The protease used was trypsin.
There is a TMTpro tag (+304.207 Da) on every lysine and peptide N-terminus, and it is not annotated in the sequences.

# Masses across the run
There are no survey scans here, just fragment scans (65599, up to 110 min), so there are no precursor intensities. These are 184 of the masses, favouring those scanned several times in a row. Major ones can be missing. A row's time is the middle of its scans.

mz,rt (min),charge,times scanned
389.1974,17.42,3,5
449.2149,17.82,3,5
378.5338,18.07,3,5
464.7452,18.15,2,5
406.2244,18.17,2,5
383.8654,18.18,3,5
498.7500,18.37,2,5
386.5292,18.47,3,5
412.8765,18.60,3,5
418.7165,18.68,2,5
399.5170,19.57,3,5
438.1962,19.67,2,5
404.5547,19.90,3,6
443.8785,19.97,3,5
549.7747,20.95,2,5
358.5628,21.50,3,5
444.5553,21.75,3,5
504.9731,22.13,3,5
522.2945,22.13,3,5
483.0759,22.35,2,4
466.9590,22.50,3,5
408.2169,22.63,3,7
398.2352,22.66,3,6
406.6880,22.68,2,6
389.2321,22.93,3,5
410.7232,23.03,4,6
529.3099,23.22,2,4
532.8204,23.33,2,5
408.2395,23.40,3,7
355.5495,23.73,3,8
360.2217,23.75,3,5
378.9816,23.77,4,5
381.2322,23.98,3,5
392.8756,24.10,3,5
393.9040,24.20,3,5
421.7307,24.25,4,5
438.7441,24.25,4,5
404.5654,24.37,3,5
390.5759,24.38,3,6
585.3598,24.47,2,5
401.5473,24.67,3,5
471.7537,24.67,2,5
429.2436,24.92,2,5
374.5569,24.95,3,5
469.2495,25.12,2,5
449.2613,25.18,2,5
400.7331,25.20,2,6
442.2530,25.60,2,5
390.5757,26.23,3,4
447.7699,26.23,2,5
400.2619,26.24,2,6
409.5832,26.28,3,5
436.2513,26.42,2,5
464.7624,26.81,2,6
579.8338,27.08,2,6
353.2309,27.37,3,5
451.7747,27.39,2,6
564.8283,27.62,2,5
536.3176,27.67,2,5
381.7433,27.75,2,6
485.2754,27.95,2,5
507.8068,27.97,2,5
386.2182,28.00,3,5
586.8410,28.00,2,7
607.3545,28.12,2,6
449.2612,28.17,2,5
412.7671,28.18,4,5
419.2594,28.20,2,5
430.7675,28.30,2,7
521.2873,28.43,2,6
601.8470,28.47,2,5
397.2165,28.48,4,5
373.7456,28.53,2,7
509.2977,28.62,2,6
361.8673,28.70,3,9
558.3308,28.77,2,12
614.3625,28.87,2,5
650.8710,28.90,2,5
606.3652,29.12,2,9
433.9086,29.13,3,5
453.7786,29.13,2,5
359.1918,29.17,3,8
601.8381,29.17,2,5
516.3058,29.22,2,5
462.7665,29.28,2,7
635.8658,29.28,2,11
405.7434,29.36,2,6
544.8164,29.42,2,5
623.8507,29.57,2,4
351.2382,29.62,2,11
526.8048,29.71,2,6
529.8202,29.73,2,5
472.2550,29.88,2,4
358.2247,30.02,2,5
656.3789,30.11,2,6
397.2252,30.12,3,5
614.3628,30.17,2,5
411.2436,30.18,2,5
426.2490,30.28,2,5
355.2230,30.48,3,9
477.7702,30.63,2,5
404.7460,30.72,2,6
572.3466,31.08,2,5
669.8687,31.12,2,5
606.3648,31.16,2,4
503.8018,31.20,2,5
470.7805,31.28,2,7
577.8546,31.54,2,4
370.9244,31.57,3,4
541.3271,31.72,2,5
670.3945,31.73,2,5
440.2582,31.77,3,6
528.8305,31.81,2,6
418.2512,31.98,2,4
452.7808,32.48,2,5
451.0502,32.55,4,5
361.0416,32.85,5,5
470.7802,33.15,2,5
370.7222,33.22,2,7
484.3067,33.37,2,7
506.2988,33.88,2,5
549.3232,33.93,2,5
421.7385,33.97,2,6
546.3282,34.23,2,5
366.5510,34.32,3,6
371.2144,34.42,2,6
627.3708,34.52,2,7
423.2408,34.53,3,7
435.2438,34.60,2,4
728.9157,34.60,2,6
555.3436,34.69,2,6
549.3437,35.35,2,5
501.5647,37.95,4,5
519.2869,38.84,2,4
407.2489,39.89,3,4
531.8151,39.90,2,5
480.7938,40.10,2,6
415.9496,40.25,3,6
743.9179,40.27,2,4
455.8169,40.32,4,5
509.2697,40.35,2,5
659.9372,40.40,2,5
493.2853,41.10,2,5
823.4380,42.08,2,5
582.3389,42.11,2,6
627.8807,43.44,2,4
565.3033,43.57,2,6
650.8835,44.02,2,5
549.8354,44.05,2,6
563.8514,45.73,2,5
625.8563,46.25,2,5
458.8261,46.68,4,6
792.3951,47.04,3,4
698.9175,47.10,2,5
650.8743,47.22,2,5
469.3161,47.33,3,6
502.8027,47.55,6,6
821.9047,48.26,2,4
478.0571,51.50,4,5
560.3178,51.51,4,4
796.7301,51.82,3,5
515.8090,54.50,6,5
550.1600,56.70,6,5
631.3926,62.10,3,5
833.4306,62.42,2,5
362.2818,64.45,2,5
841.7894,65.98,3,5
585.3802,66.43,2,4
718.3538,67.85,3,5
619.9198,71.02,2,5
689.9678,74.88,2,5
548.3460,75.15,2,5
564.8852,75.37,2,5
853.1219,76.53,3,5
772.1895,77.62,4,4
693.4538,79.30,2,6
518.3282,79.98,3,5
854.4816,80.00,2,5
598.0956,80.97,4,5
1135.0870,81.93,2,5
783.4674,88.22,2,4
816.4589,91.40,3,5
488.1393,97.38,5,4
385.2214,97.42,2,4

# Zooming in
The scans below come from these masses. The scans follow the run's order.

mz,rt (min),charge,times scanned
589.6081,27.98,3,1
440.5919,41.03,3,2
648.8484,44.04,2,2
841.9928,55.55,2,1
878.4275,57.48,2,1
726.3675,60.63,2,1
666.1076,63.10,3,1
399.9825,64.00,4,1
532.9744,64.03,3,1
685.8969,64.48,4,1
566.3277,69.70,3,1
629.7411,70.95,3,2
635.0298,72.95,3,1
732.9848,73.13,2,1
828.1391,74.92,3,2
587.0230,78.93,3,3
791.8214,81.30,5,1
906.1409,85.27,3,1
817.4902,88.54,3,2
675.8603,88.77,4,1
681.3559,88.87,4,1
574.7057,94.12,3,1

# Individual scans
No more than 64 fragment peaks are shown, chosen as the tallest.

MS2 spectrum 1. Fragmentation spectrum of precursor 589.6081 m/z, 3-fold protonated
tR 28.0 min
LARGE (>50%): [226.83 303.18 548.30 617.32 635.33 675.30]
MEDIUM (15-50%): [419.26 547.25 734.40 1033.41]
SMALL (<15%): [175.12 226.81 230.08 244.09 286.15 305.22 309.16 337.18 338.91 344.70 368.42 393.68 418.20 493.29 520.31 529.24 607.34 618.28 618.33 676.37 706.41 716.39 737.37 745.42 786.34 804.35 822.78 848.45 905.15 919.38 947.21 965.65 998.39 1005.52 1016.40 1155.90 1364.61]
Likeliest peptide: GGESVNDQ[Deamidated]GAEDQR 99%
Peaks accounted for: y1 = 175.12, y2 = 303.18, y3 = 418.20, y4 = 547.25, y6 = 675.30, y7 = 804.35, y8 = 919.38, y9 = 1033.41, b2 = 419.26, b3 = 548.30, b4 = 635.33, b5 = 734.40, y2-NH3 = 286.15, y4-H2O = 529.24, y7-H2O = 786.34, y9-NH3 = 1016.40, b4-H2O = 617.32, b5-H2O = 716.39, a3 = 520.31, a4 = 607.34, a5 = 706.41, int. ND = 230.08, int. DQ = 244.09, tag ion = 305.22

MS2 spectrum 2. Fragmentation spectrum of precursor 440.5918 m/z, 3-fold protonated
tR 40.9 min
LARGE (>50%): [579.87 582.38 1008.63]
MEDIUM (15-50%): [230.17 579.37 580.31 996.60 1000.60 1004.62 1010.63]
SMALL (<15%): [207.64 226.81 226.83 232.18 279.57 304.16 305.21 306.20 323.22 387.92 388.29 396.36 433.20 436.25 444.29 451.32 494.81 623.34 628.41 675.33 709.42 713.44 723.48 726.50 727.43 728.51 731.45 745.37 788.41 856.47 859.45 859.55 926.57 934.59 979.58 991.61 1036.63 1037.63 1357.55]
Likeliest peptide: RALLEEER 90%
Peaks accounted for: y2 = 304.16, y3 = 433.20, y5 = 675.33, y6 = 788.41, y7 = 859.45, b3(2+) = 323.22, b5(2+) = 444.29, b3-NH3 = 628.41, tag ion = 305.21

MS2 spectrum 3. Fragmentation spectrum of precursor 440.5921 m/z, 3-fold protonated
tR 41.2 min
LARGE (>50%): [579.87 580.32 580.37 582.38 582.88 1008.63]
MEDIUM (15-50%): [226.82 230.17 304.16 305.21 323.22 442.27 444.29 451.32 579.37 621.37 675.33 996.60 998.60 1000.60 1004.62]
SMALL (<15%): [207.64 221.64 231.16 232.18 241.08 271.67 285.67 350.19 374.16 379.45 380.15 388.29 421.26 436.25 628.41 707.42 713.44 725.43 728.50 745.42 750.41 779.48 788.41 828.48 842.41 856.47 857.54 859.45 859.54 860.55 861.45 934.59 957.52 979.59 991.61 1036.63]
The same precursor as scan 2 and at about the same time. Shared peaks include scan 2's b3(2+), b5(2+), y2, y5, y6 and y7.
Likeliest peptide: RALLEEER 90%
Peaks accounted for: y2 = 304.16, y5 = 675.33, y6 = 788.41, y7 = 859.45, b1(2+) = 231.16, b3(2+) = 323.22, b5(2+) = 444.29, b3-NH3 = 628.41, b6-H2O = 998.60, tag ion = 305.21

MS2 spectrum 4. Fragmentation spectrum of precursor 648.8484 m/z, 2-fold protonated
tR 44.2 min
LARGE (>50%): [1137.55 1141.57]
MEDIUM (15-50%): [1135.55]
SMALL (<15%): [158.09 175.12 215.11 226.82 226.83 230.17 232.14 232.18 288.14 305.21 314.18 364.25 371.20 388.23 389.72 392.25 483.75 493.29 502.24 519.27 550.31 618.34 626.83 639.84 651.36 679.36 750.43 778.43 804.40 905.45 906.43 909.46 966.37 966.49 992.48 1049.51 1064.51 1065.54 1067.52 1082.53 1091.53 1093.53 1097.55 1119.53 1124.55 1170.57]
Likeliest peptide: STGEVMGVGR 99%
Peaks accounted for: y1 = 175.12, y2 = 232.14, y4 = 388.23, y5 = 519.27, y6 = 618.34, y8 = 804.40, y9 = 905.45, b1 = 392.25, b2 = 493.29, b3 = 550.31, b4 = 679.36, b5 = 778.43, b6 = 909.46, b7 = 966.49, y1-NH3 = 158.09, y2-NH3 = 215.11, y3-NH3 = 314.18, y4-NH3 = 371.20, y5-NH3 = 502.24, a1 = 364.25, a4 = 651.36, a5 = 750.43, parent-H2O(2+) = 639.84, int. VMG = 288.14, tag ion = 305.21

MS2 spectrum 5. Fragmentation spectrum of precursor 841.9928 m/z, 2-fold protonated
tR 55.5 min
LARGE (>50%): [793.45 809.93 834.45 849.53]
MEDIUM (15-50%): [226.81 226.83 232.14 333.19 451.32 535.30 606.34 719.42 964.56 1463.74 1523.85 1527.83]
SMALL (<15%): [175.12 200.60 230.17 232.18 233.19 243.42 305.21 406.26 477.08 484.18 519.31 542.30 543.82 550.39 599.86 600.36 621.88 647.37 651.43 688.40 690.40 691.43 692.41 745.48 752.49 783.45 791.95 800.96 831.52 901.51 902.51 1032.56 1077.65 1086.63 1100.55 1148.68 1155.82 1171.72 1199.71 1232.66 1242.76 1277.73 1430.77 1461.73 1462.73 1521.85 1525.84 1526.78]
Likeliest peptide: TEAIDPTTVK 99%
Peaks accounted for: y1 = 451.32, y2 = 550.39, y3 = 651.43, y4 = 752.49, y5 = 849.53, y6 = 964.56, y7 = 1077.65, y8 = 1148.68, y9 = 1277.73, b1 = 406.26, b2 = 535.30, b3 = 606.34, b4 = 719.42, b5 = 834.45, b7 = 1032.56, b9 = 1232.66, y5-H2O = 831.52, a4 = 691.43, tag ion = 305.21

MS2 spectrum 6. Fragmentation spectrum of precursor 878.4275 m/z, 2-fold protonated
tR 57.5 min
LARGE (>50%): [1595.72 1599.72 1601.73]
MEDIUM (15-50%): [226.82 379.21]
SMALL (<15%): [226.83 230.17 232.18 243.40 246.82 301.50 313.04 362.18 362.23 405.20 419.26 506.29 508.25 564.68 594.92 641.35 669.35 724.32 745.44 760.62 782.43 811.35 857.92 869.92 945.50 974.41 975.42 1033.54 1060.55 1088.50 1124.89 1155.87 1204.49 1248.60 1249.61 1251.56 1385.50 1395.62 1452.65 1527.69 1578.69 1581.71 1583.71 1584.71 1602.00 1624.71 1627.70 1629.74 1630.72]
Likeliest peptide: GGSYIYSSEEGFR 99%
Peaks accounted for: y3 = 379.21, y4 = 508.25, y6 = 724.32, y7 = 811.35, y8 = 974.41, b1 = 362.23, b2 = 419.26, b3 = 506.29, b4 = 669.35, b5 = 782.43, b6 = 945.50, b9 = 1248.60, y3-NH3 = 362.18, a4 = 641.35, b9 iso1 = 1249.61

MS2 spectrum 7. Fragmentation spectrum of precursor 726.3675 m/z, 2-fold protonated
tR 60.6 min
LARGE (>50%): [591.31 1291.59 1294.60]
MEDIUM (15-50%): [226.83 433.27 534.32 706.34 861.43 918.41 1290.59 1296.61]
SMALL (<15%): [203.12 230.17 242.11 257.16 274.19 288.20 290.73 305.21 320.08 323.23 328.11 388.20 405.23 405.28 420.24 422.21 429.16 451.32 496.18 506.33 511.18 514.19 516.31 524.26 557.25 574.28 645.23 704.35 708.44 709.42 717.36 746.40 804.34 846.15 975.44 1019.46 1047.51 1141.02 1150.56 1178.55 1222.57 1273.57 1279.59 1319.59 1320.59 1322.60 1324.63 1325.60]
Likeliest peptide: QTPDDWMVR 99%
Peaks accounted for: y2 = 274.19, y3 = 405.23, y4 = 591.31, y5 = 706.34, y7 = 918.41, y8 = 1019.46, b1 = 433.27, b2 = 534.32, b4 = 746.40, b5 = 861.43, b6 = 1047.51, b7 = 1178.55, y2-NH3 = 257.16, y3-NH3 = 388.20, y4-NH3 = 574.28, y6-NH3 = 804.34, b2-H2O = 516.31, a1 = 405.28, a2 = 506.33, a7 = 1150.56, parent-H2O(2+) = 717.36, int. PDD = 328.11, int. TPDD = 429.16, int. PDDW = 514.19, int. PDDWM = 645.23, tag ion = 305.21

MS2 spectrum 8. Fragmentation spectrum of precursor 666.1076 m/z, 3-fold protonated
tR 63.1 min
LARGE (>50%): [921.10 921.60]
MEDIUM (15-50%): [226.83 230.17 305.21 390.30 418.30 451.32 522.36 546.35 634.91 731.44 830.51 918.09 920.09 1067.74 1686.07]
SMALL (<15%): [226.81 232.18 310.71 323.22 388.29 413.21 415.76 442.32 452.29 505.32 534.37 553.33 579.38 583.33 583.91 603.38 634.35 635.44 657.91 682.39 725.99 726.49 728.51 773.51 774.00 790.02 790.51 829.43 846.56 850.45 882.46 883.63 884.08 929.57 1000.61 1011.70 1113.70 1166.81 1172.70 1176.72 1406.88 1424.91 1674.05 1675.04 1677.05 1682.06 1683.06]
Likeliest peptide: IQGQVVALKK 99%
Peaks accounted for: y1 = 451.32, y2 = 883.63, y2(2+) = 442.32, y4 = 1067.74, y4(2+) = 534.37, y5 = 1166.81, y5(2+) = 583.91, y8(2+) = 725.99, y9(2+) = 790.02, b1 = 418.30, b2 = 546.35, b3 = 603.38, b4 = 731.44, b5 = 830.51, b6 = 929.57, b7 = 1000.61, b8 = 1113.70, b9(2+) = 773.51, a1 = 390.30, int. QGQV = 413.21, tag ion = 305.21

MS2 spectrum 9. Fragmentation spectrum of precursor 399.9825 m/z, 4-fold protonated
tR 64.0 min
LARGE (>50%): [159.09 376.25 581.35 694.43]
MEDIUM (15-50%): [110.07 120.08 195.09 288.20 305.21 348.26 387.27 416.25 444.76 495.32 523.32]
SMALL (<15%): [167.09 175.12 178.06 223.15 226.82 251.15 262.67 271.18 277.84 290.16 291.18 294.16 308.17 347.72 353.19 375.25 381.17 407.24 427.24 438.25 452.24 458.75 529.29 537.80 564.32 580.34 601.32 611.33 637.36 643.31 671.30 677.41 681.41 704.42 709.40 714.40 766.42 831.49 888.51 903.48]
Likeliest peptide: AFWGHIGHVIR 99%
Peaks accounted for: y1 = 175.12, y2 = 288.20, y3 = 387.27, y4(2+) = 262.67, y5 = 581.35, y5(2+) = 291.18, y6 = 694.43, y6(2+) = 347.72, y7 = 831.49, y7(2+) = 416.25, y7(3+) = 277.84, y8 = 888.51, y8(2+) = 444.76, y9(2+) = 537.80, y10(2+) = 611.33, b1 = 376.25, b2 = 523.32, b3 = 709.40, b4 = 766.42, b5 = 903.48, b5(2+) = 452.24, y2-NH3 = 271.18, y5-NH3 = 564.32, y6-NH3 = 677.41, y9-NH3(2+) = 529.29, a1 = 348.26, a2 = 495.32, a3 = 681.41, int. GH-CO = 167.09, int. GH = 195.09, int. HI-CO = 223.15, int. HI = 251.15, int. GHV = 294.16, int. GHI = 308.17, int. WGH = 381.17, int. IGHV = 407.24, H immonium = 110.07, F immonium = 120.08, W immonium = 159.09, tag ion = 305.21

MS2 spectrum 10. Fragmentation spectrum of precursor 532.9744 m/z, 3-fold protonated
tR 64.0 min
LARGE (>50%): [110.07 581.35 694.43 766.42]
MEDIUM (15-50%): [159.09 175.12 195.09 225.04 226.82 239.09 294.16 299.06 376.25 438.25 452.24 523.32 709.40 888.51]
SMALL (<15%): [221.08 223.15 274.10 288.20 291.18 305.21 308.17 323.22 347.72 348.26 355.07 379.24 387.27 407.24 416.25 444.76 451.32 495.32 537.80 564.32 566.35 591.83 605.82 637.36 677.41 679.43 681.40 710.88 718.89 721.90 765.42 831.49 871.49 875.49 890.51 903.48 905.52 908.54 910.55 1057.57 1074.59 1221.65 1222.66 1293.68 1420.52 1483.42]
Same neutral mass as scan 9, at another charge and at about the same time. The peaks in common include scan 9's y5(2+), y6, y6(2+), y7, y7(2+), y8, y8(2+) and y9(2+).
Likeliest peptide: AFWGHIGHVIR 99%
Peaks accounted for: y1 = 175.12, y2 = 288.20, y3 = 387.27, y5 = 581.35, y5(2+) = 291.18, y6 = 694.43, y6(2+) = 347.72, y7 = 831.49, y7(2+) = 416.25, y8 = 888.51, y8(2+) = 444.76, y9 = 1074.59, y9(2+) = 537.80, y10 = 1221.65, b1 = 376.25, b2 = 523.32, b3 = 709.40, b4 = 766.42, b5 = 903.48, b5(2+) = 452.24, b8(2+) = 605.82, y5-NH3 = 564.32, y6-NH3 = 677.41, y8-NH3 = 871.49, y9-NH3 = 1057.57, a1 = 348.26, a2 = 495.32, a3 = 681.40, a5 = 875.49, int. GH = 195.09, int. GHV = 294.16, int. GHI = 308.17, int. IGHV = 407.24, H immonium = 110.07, W immonium = 159.09, tag ion = 305.21, y10 iso1 = 1222.66

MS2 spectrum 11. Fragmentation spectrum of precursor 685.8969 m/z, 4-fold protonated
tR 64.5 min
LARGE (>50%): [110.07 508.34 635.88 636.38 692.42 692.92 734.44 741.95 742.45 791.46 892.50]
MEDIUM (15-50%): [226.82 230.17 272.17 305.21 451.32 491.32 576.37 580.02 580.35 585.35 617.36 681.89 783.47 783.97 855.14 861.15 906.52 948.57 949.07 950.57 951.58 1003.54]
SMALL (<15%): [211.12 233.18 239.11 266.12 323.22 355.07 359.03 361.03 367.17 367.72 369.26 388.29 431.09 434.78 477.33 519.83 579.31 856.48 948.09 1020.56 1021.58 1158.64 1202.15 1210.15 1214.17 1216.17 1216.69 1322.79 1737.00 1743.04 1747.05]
Likeliest peptide: KMIGMTLVTHQTGPEGK 99%
Peaks accounted for: y1 = 451.32, y2 = 508.34, y4 = 734.44, y4(2+) = 367.72, y5 = 791.46, y6 = 892.50, y7 = 1020.56, y8(2+) = 579.31, b1(2+) = 369.26, b2(2+) = 434.78, b3(2+) = 491.32, b4(2+) = 519.83, b5(2+) = 585.35, b6(2+) = 635.88, b7(2+) = 692.42, b8(2+) = 741.95, y7-NH3 = 1003.54, b9-H2O(2+) = 783.47, int. TH-CO = 211.12, int. TH = 239.11, int. HQ = 266.12, int. THQ = 367.17, H immonium = 110.07, tag ion = 305.21, b6(2+) iso1 = 636.38, b7(2+) iso1 = 692.92, b8(2+) iso1 = 742.45, b9-H2O(2+) iso1 = 783.97

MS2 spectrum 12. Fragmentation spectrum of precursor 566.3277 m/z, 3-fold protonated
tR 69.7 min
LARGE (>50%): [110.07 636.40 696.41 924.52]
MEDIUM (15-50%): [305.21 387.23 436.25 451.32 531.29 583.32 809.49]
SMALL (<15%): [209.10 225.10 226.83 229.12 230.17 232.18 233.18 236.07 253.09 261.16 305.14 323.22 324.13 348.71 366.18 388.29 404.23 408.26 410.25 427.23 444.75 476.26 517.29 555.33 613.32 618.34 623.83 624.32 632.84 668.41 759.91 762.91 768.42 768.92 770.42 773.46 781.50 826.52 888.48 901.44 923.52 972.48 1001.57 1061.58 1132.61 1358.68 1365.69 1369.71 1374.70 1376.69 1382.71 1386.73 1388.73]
Likeliest peptide: MFLLDHANK 99%
Peaks accounted for: y1 = 451.32, y3 = 636.40, y4 = 773.46, y4(2+) = 387.23, y5 = 888.48, y5(2+) = 444.75, y6 = 1001.57, b1 = 436.25, b2 = 583.32, b3 = 696.41, b4 = 809.49, b5 = 924.52, b6 = 1061.58, b6(2+) = 531.29, b7 = 1132.61, b8(2+) = 623.83, a1 = 408.26, a2 = 555.33, a3 = 668.41, a4 = 781.50, int. HA = 209.10, int. DH-CO = 225.10, int. LD = 229.12, int. DH = 253.09, int. FL = 261.16, int. DHA = 324.13, int. LDH = 366.18, H immonium = 110.07, tag ion = 305.21

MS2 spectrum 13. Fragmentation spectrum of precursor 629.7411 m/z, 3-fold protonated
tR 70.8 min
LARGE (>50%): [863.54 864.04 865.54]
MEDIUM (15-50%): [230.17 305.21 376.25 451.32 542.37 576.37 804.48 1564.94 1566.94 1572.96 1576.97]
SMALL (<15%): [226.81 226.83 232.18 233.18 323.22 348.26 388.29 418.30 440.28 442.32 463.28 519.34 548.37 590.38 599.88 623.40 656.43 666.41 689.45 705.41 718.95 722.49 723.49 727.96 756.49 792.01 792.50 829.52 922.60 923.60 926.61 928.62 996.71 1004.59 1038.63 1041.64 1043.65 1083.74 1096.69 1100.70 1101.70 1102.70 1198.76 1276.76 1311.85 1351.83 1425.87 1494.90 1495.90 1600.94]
Likeliest peptide: ASLIDSLKK 99%
Peaks accounted for: y1 = 451.32, y2(2+) = 442.32, y3 = 996.71, y4 = 1083.74, y4(2+) = 542.37, y5 = 1198.76, y5(2+) = 599.88, y6 = 1311.85, y6(2+) = 656.43, y8(2+) = 756.49, b1 = 376.25, b2 = 463.28, b3 = 576.37, b4 = 689.45, b5 = 804.48, b7 = 1004.59, b8(2+) = 718.95, a1 = 348.26, a3 = 548.37, tag ion = 305.21

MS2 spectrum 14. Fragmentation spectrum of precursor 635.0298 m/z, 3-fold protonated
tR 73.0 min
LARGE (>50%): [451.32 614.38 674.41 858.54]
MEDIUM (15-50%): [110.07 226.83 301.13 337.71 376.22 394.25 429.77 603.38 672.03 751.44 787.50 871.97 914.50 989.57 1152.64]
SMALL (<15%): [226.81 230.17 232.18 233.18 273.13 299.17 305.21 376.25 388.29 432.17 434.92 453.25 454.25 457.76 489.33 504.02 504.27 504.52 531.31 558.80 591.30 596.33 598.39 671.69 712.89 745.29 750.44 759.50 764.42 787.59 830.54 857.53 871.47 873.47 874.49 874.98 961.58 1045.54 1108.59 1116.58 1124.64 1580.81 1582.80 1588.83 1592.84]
Likeliest peptide: ALNALAMYHYK 99%
Peaks accounted for: y1 = 451.32, y2 = 614.38, y3 = 751.44, y3(2+) = 376.22, y4 = 914.50, y4(2+) = 457.76, y5 = 1045.54, y6 = 1116.58, y6(2+) = 558.80, y10(2+) = 764.42, b1 = 376.25, b2 = 489.33, b3 = 603.38, b4 = 674.41, b5 = 787.50, b6 = 858.54, b7 = 989.57, b8 = 1152.64, a5 = 759.50, a6 = 830.54, a7 = 961.58, a8 = 1124.64, int. YH-CO = 273.13, int. LNA = 299.17, int. YH = 301.13, int. MYH = 432.17, H immonium = 110.07, tag ion = 305.21

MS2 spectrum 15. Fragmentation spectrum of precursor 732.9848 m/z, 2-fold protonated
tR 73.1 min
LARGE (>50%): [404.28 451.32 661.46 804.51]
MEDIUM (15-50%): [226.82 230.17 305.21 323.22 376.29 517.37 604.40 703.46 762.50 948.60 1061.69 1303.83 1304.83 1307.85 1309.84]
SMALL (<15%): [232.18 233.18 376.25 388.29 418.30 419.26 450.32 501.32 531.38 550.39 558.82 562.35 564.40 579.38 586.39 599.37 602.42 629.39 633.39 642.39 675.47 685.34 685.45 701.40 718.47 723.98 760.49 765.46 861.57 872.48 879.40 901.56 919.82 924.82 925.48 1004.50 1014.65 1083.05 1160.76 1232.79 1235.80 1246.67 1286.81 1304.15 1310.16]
Likeliest peptide: VLSVTPIK 99%
Peaks accounted for: y1 = 451.32, y2 = 564.40, y3 = 661.46, y4 = 762.50, y5 = 861.57, y6 = 948.60, y7 = 1061.69, b1 = 404.28, b2 = 517.37, b3 = 604.40, b4 = 703.46, b5 = 804.51, b6 = 901.56, b7 = 1014.65, b3-H2O = 586.39, b4-H2O = 685.45, a1 = 376.29, a4 = 675.47, parent-H2O(2+) = 723.98, tag ion = 305.21

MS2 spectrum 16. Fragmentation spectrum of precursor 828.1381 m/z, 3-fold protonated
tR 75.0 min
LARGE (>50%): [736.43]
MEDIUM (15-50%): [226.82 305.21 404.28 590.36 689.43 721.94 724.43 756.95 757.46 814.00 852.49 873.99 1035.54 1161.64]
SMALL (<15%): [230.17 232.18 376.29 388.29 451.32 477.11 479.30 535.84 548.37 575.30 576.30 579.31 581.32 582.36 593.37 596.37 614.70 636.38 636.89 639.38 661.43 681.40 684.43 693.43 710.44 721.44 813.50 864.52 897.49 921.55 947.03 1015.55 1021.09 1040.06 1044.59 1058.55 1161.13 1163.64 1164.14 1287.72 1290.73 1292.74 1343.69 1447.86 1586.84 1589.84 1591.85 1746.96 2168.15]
Likeliest peptide: VWVYYKPSDPGMK 99%
Peaks accounted for: y1 = 451.32, y2 = 582.36, y3 = 639.38, y4 = 736.43, y7 = 1035.54, y10(2+) = 897.49, y11(2+) = 947.03, y12(2+) = 1040.06, b1 = 404.28, b2 = 590.36, b3 = 689.43, b4 = 852.49, b5 = 1015.55, b6 = 1447.86, b6(2+) = 724.43, b9 = 1746.96, b9(2+) = 873.99, a1 = 376.29, a3 = 661.43, int. YK = 596.37, int. YKP = 693.43, tag ion = 305.21

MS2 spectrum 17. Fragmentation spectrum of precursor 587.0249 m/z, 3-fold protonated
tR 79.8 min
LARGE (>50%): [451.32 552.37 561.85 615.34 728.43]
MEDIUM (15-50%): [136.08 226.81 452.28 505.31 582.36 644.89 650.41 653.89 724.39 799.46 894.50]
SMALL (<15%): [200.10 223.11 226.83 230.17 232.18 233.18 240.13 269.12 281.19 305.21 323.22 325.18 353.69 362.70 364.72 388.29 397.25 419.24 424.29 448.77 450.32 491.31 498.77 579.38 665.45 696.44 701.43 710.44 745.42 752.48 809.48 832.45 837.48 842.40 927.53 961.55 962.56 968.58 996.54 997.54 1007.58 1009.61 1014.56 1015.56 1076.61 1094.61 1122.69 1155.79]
Likeliest peptide: FGGTGLGLSITK 99%
Peaks accounted for: y1 = 451.32, y2 = 552.37, y3 = 665.45, y4 = 752.48, b1 = 452.28, b5 = 724.39, b6 = 837.48, b7 = 894.50, b8 = 1007.58, b9 = 1094.61, b9-H2O = 1076.61, a1 = 424.29, a6 = 809.48, tag ion = 305.21

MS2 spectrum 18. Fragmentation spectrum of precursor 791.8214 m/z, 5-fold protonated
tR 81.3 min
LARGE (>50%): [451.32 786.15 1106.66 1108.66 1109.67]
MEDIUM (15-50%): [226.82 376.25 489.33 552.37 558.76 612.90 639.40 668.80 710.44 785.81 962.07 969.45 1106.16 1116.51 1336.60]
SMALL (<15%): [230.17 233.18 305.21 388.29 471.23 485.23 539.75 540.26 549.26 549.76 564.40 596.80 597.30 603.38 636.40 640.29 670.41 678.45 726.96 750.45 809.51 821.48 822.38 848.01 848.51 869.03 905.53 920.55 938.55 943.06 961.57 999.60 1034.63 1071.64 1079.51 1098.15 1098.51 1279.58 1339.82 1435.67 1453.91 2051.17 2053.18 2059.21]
Likeliest peptide: unknown
A peptide near this m/z would explain some peaks: AIFNAVLDKNNIK [z=3] - y1 = 451.32, b2 = 489.33, y2 = 564.40, b3 = 636.40, y3 = 678.45, b4 = 750.45, b5 = 821.48, y6 = 1339.82

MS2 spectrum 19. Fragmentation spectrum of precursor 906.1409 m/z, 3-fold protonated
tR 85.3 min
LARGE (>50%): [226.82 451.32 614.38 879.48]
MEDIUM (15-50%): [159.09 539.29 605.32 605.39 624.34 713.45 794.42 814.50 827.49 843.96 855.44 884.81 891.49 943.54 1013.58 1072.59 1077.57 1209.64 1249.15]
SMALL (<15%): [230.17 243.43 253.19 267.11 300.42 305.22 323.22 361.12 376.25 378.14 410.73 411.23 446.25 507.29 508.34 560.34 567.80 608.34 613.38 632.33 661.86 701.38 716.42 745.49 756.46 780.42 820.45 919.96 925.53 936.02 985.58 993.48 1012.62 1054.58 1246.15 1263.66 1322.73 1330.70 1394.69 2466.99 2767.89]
Likeliest peptide: AM[Oxidation]TPVAWWMLHEETVYK 99%
Peaks accounted for: y1 = 451.32, y2 = 614.38, y3 = 713.45, y4 = 814.50, y5 = 943.54, y6 = 1072.59, y7 = 1209.64, y7(2+) = 605.32, y8 = 1322.73, y8(2+) = 661.86, b1 = 376.25, b3 = 624.34, b5 = 820.45, b6 = 891.49, b7 = 1077.57, b8 = 1263.66, b9 = 1394.69, y5-H2O = 925.53, y6-H2O = 1054.58, b3-CH4SO = 560.34, b5-CH4SO = 756.46, b6-CH4SO = 827.49, b7-CH4SO = 1013.58, b9-CH4SO = 1330.70, b14-H2O(2+) = 993.48, parent-CH4SO(3+) = 884.81, int. HE = 267.11, W immonium = 159.09

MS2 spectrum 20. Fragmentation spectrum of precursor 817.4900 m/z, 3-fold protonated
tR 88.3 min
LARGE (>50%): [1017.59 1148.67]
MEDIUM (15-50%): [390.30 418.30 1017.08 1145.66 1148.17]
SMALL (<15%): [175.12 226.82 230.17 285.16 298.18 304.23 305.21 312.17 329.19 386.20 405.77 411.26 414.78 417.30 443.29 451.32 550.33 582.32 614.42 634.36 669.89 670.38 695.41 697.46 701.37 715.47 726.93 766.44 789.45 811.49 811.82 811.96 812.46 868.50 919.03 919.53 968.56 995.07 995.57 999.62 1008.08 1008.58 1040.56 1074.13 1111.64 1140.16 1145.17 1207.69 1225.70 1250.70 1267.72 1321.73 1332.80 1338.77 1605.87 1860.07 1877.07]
Likeliest peptide: IPVTLGNIAPLSLRPFQPGR 99%
Peaks accounted for: y1 = 175.12, y3 = 329.19, y6 = 701.37, y11 = 1267.72, y11(2+) = 634.36, y12 = 1338.77, y12(2+) = 669.89, y15(2+) = 811.96, y16(2+) = 868.50, y17(2+) = 919.03, y18(2+) = 968.56, y19(2+) = 1017.08, b1 = 418.30, b3 = 614.42, b4 = 715.47, b7 = 999.62, y3-NH3 = 312.17, y9-NH3 = 1040.56, y11-NH3 = 1250.70, y12-NH3 = 1321.73, y15-NH3 = 1605.87, y19-H2O(2+) = 1008.08, y19-NH3(2+) = 1008.58, b4-H2O = 697.46, a1 = 390.30, parent-H2O(3+) = 811.49, parent-NH3(3+) = 811.82, int. LGN = 285.16, int. PVT = 298.18, int. TLGN = 386.20, int. PVTL = 411.26, int. PVTLGN = 582.32, tag ion = 305.21, y12(2+) iso1 = 670.38, y15(2+) iso1 = 812.46, y17(2+) iso1 = 919.53, y19(2+) iso1 = 1017.59

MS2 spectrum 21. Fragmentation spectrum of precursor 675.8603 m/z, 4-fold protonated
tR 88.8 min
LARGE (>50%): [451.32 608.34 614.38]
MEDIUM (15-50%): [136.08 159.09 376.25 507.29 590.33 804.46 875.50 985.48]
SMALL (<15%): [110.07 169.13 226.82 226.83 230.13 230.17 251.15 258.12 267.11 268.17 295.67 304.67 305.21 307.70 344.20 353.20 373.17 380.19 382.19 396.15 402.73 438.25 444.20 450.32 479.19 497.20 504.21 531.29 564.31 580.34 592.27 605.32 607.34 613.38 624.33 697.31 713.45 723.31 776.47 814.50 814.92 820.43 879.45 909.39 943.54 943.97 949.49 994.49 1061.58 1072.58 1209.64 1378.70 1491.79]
Relative to scan 19, this peptide measures about 15.99 Da lighter. Recurring here: that scan's y1, y2, y3, y4, y5, y6, y7 and y7(2+). Shifted by that mass: scan 19's b3 to 608.34, b5 to 804.46, b6 to 875.50, b7 to 1061.58, b9 to 1378.70.
Likeliest peptide: AMTPVAWWMLHEETVYK 99%
Peaks accounted for: y1 = 451.32, y2 = 614.38, y2(2+) = 307.70, y3 = 713.45, y4 = 814.50, y5 = 943.54, y6 = 1072.58, y7 = 1209.64, y7(2+) = 605.32, y10(2+) = 820.43, b1 = 376.25, b2 = 507.29, b3 = 608.34, b5 = 804.46, b6 = 875.50, b7 = 1061.58, b9 = 1378.70, b10 = 1491.79, b11(2+) = 814.92, b12(2+) = 879.45, b13(2+) = 943.97, b14(2+) = 994.49, b3-H2O = 590.33, b14-H2O(2+) = 985.48, a3 = 580.34, a5 = 776.47, int. AW-CO = 230.13, int. LH = 251.15, int. AW = 258.12, int. HE = 267.11, int. PVA = 268.17, int. WW = 373.17, int. LHE = 380.19, int. MLH = 382.19, int. HEE = 396.15, int. AWW = 444.20, int. HEET = 497.20, int. WWM = 504.21, H immonium = 110.07, Y immonium = 136.08, W immonium = 159.09, tag ion = 305.21

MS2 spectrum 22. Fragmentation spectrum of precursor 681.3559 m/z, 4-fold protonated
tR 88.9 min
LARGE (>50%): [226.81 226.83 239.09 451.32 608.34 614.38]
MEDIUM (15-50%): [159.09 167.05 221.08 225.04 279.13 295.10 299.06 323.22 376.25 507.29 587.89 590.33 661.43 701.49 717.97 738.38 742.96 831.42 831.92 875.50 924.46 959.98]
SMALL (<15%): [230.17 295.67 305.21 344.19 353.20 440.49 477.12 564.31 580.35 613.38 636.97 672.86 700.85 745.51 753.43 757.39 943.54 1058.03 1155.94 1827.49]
Relative to scan 21, this peptide measures about 21.98 Da heavier. The peaks in common include that scan's b1, b2, b3, b6, y1, y2 and y5. Moved by the same mass, divided by the ion's charge: that scan's y10(2+) to 831.42.
Likeliest peptide: AMTPVAWWMLHEETVYK with a sodium ion in place of a proton (+21.982 Da) (unlocalised) 90%
Peaks accounted for: y1 = 451.32, y2 = 614.38, y5 = 943.54, y8(2+) = 672.86, y9(2+) = 738.38, y10(2+) = 831.42, y11(2+) = 924.46, y12(2+) = 959.98, y14(2+) = 1058.03, b1 = 376.25, b2 = 507.29, b3 = 608.34, b6 = 875.50, b3-H2O = 590.33, W immonium = 159.09, tag ion = 305.21, y10(2+) iso1 = 831.92

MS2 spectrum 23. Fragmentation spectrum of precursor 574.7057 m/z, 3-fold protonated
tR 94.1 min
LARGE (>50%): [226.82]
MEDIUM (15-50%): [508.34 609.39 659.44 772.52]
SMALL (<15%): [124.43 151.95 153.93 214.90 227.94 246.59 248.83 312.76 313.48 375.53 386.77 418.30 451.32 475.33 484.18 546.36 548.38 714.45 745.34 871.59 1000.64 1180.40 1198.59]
Likeliest peptide: LAGILVELTGK 99%
Peaks accounted for: y1 = 451.32, y2 = 508.34, y3 = 609.39, b1 = 418.30, b3 = 546.36, b4 = 659.44, b5 = 772.52, b6 = 871.59, b7 = 1000.64

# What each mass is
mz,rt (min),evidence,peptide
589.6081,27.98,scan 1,GGESVNDQ[Deamidated]GAEDQR
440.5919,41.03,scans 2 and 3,RALLEEER
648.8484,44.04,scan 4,STGEVMGVGR
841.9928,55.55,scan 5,TEAIDPTTVK
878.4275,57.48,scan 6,GGSYIYSSEEGFR
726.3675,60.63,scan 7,QTPDDWMVR
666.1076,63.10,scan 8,IQGQVVALKK
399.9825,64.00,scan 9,AFWGHIGHVIR
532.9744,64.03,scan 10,AFWGHIGHVIR
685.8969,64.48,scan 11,KMIGMTLVTHQTGPEGK
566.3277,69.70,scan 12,MFLLDHANK
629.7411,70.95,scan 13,ASLIDSLKK
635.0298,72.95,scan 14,ALNALAMYHYK
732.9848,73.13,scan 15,VLSVTPIK
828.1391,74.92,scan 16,VWVYYKPSDPGMK
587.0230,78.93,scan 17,FGGTGLGLSITK
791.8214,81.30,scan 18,not assigned
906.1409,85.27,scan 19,AM[Oxidation]TPVAWWMLHEETVYK
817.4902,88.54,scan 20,IPVTLGNIAPLSLRPFQPGR
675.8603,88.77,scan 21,AMTPVAWWMLHEETVYK
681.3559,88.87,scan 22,AMTPVAWWMLHEETVYK with a sodium ion in place of a proton (+21.982 Da) (unlocalised)
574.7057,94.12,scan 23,LAGILVELTGK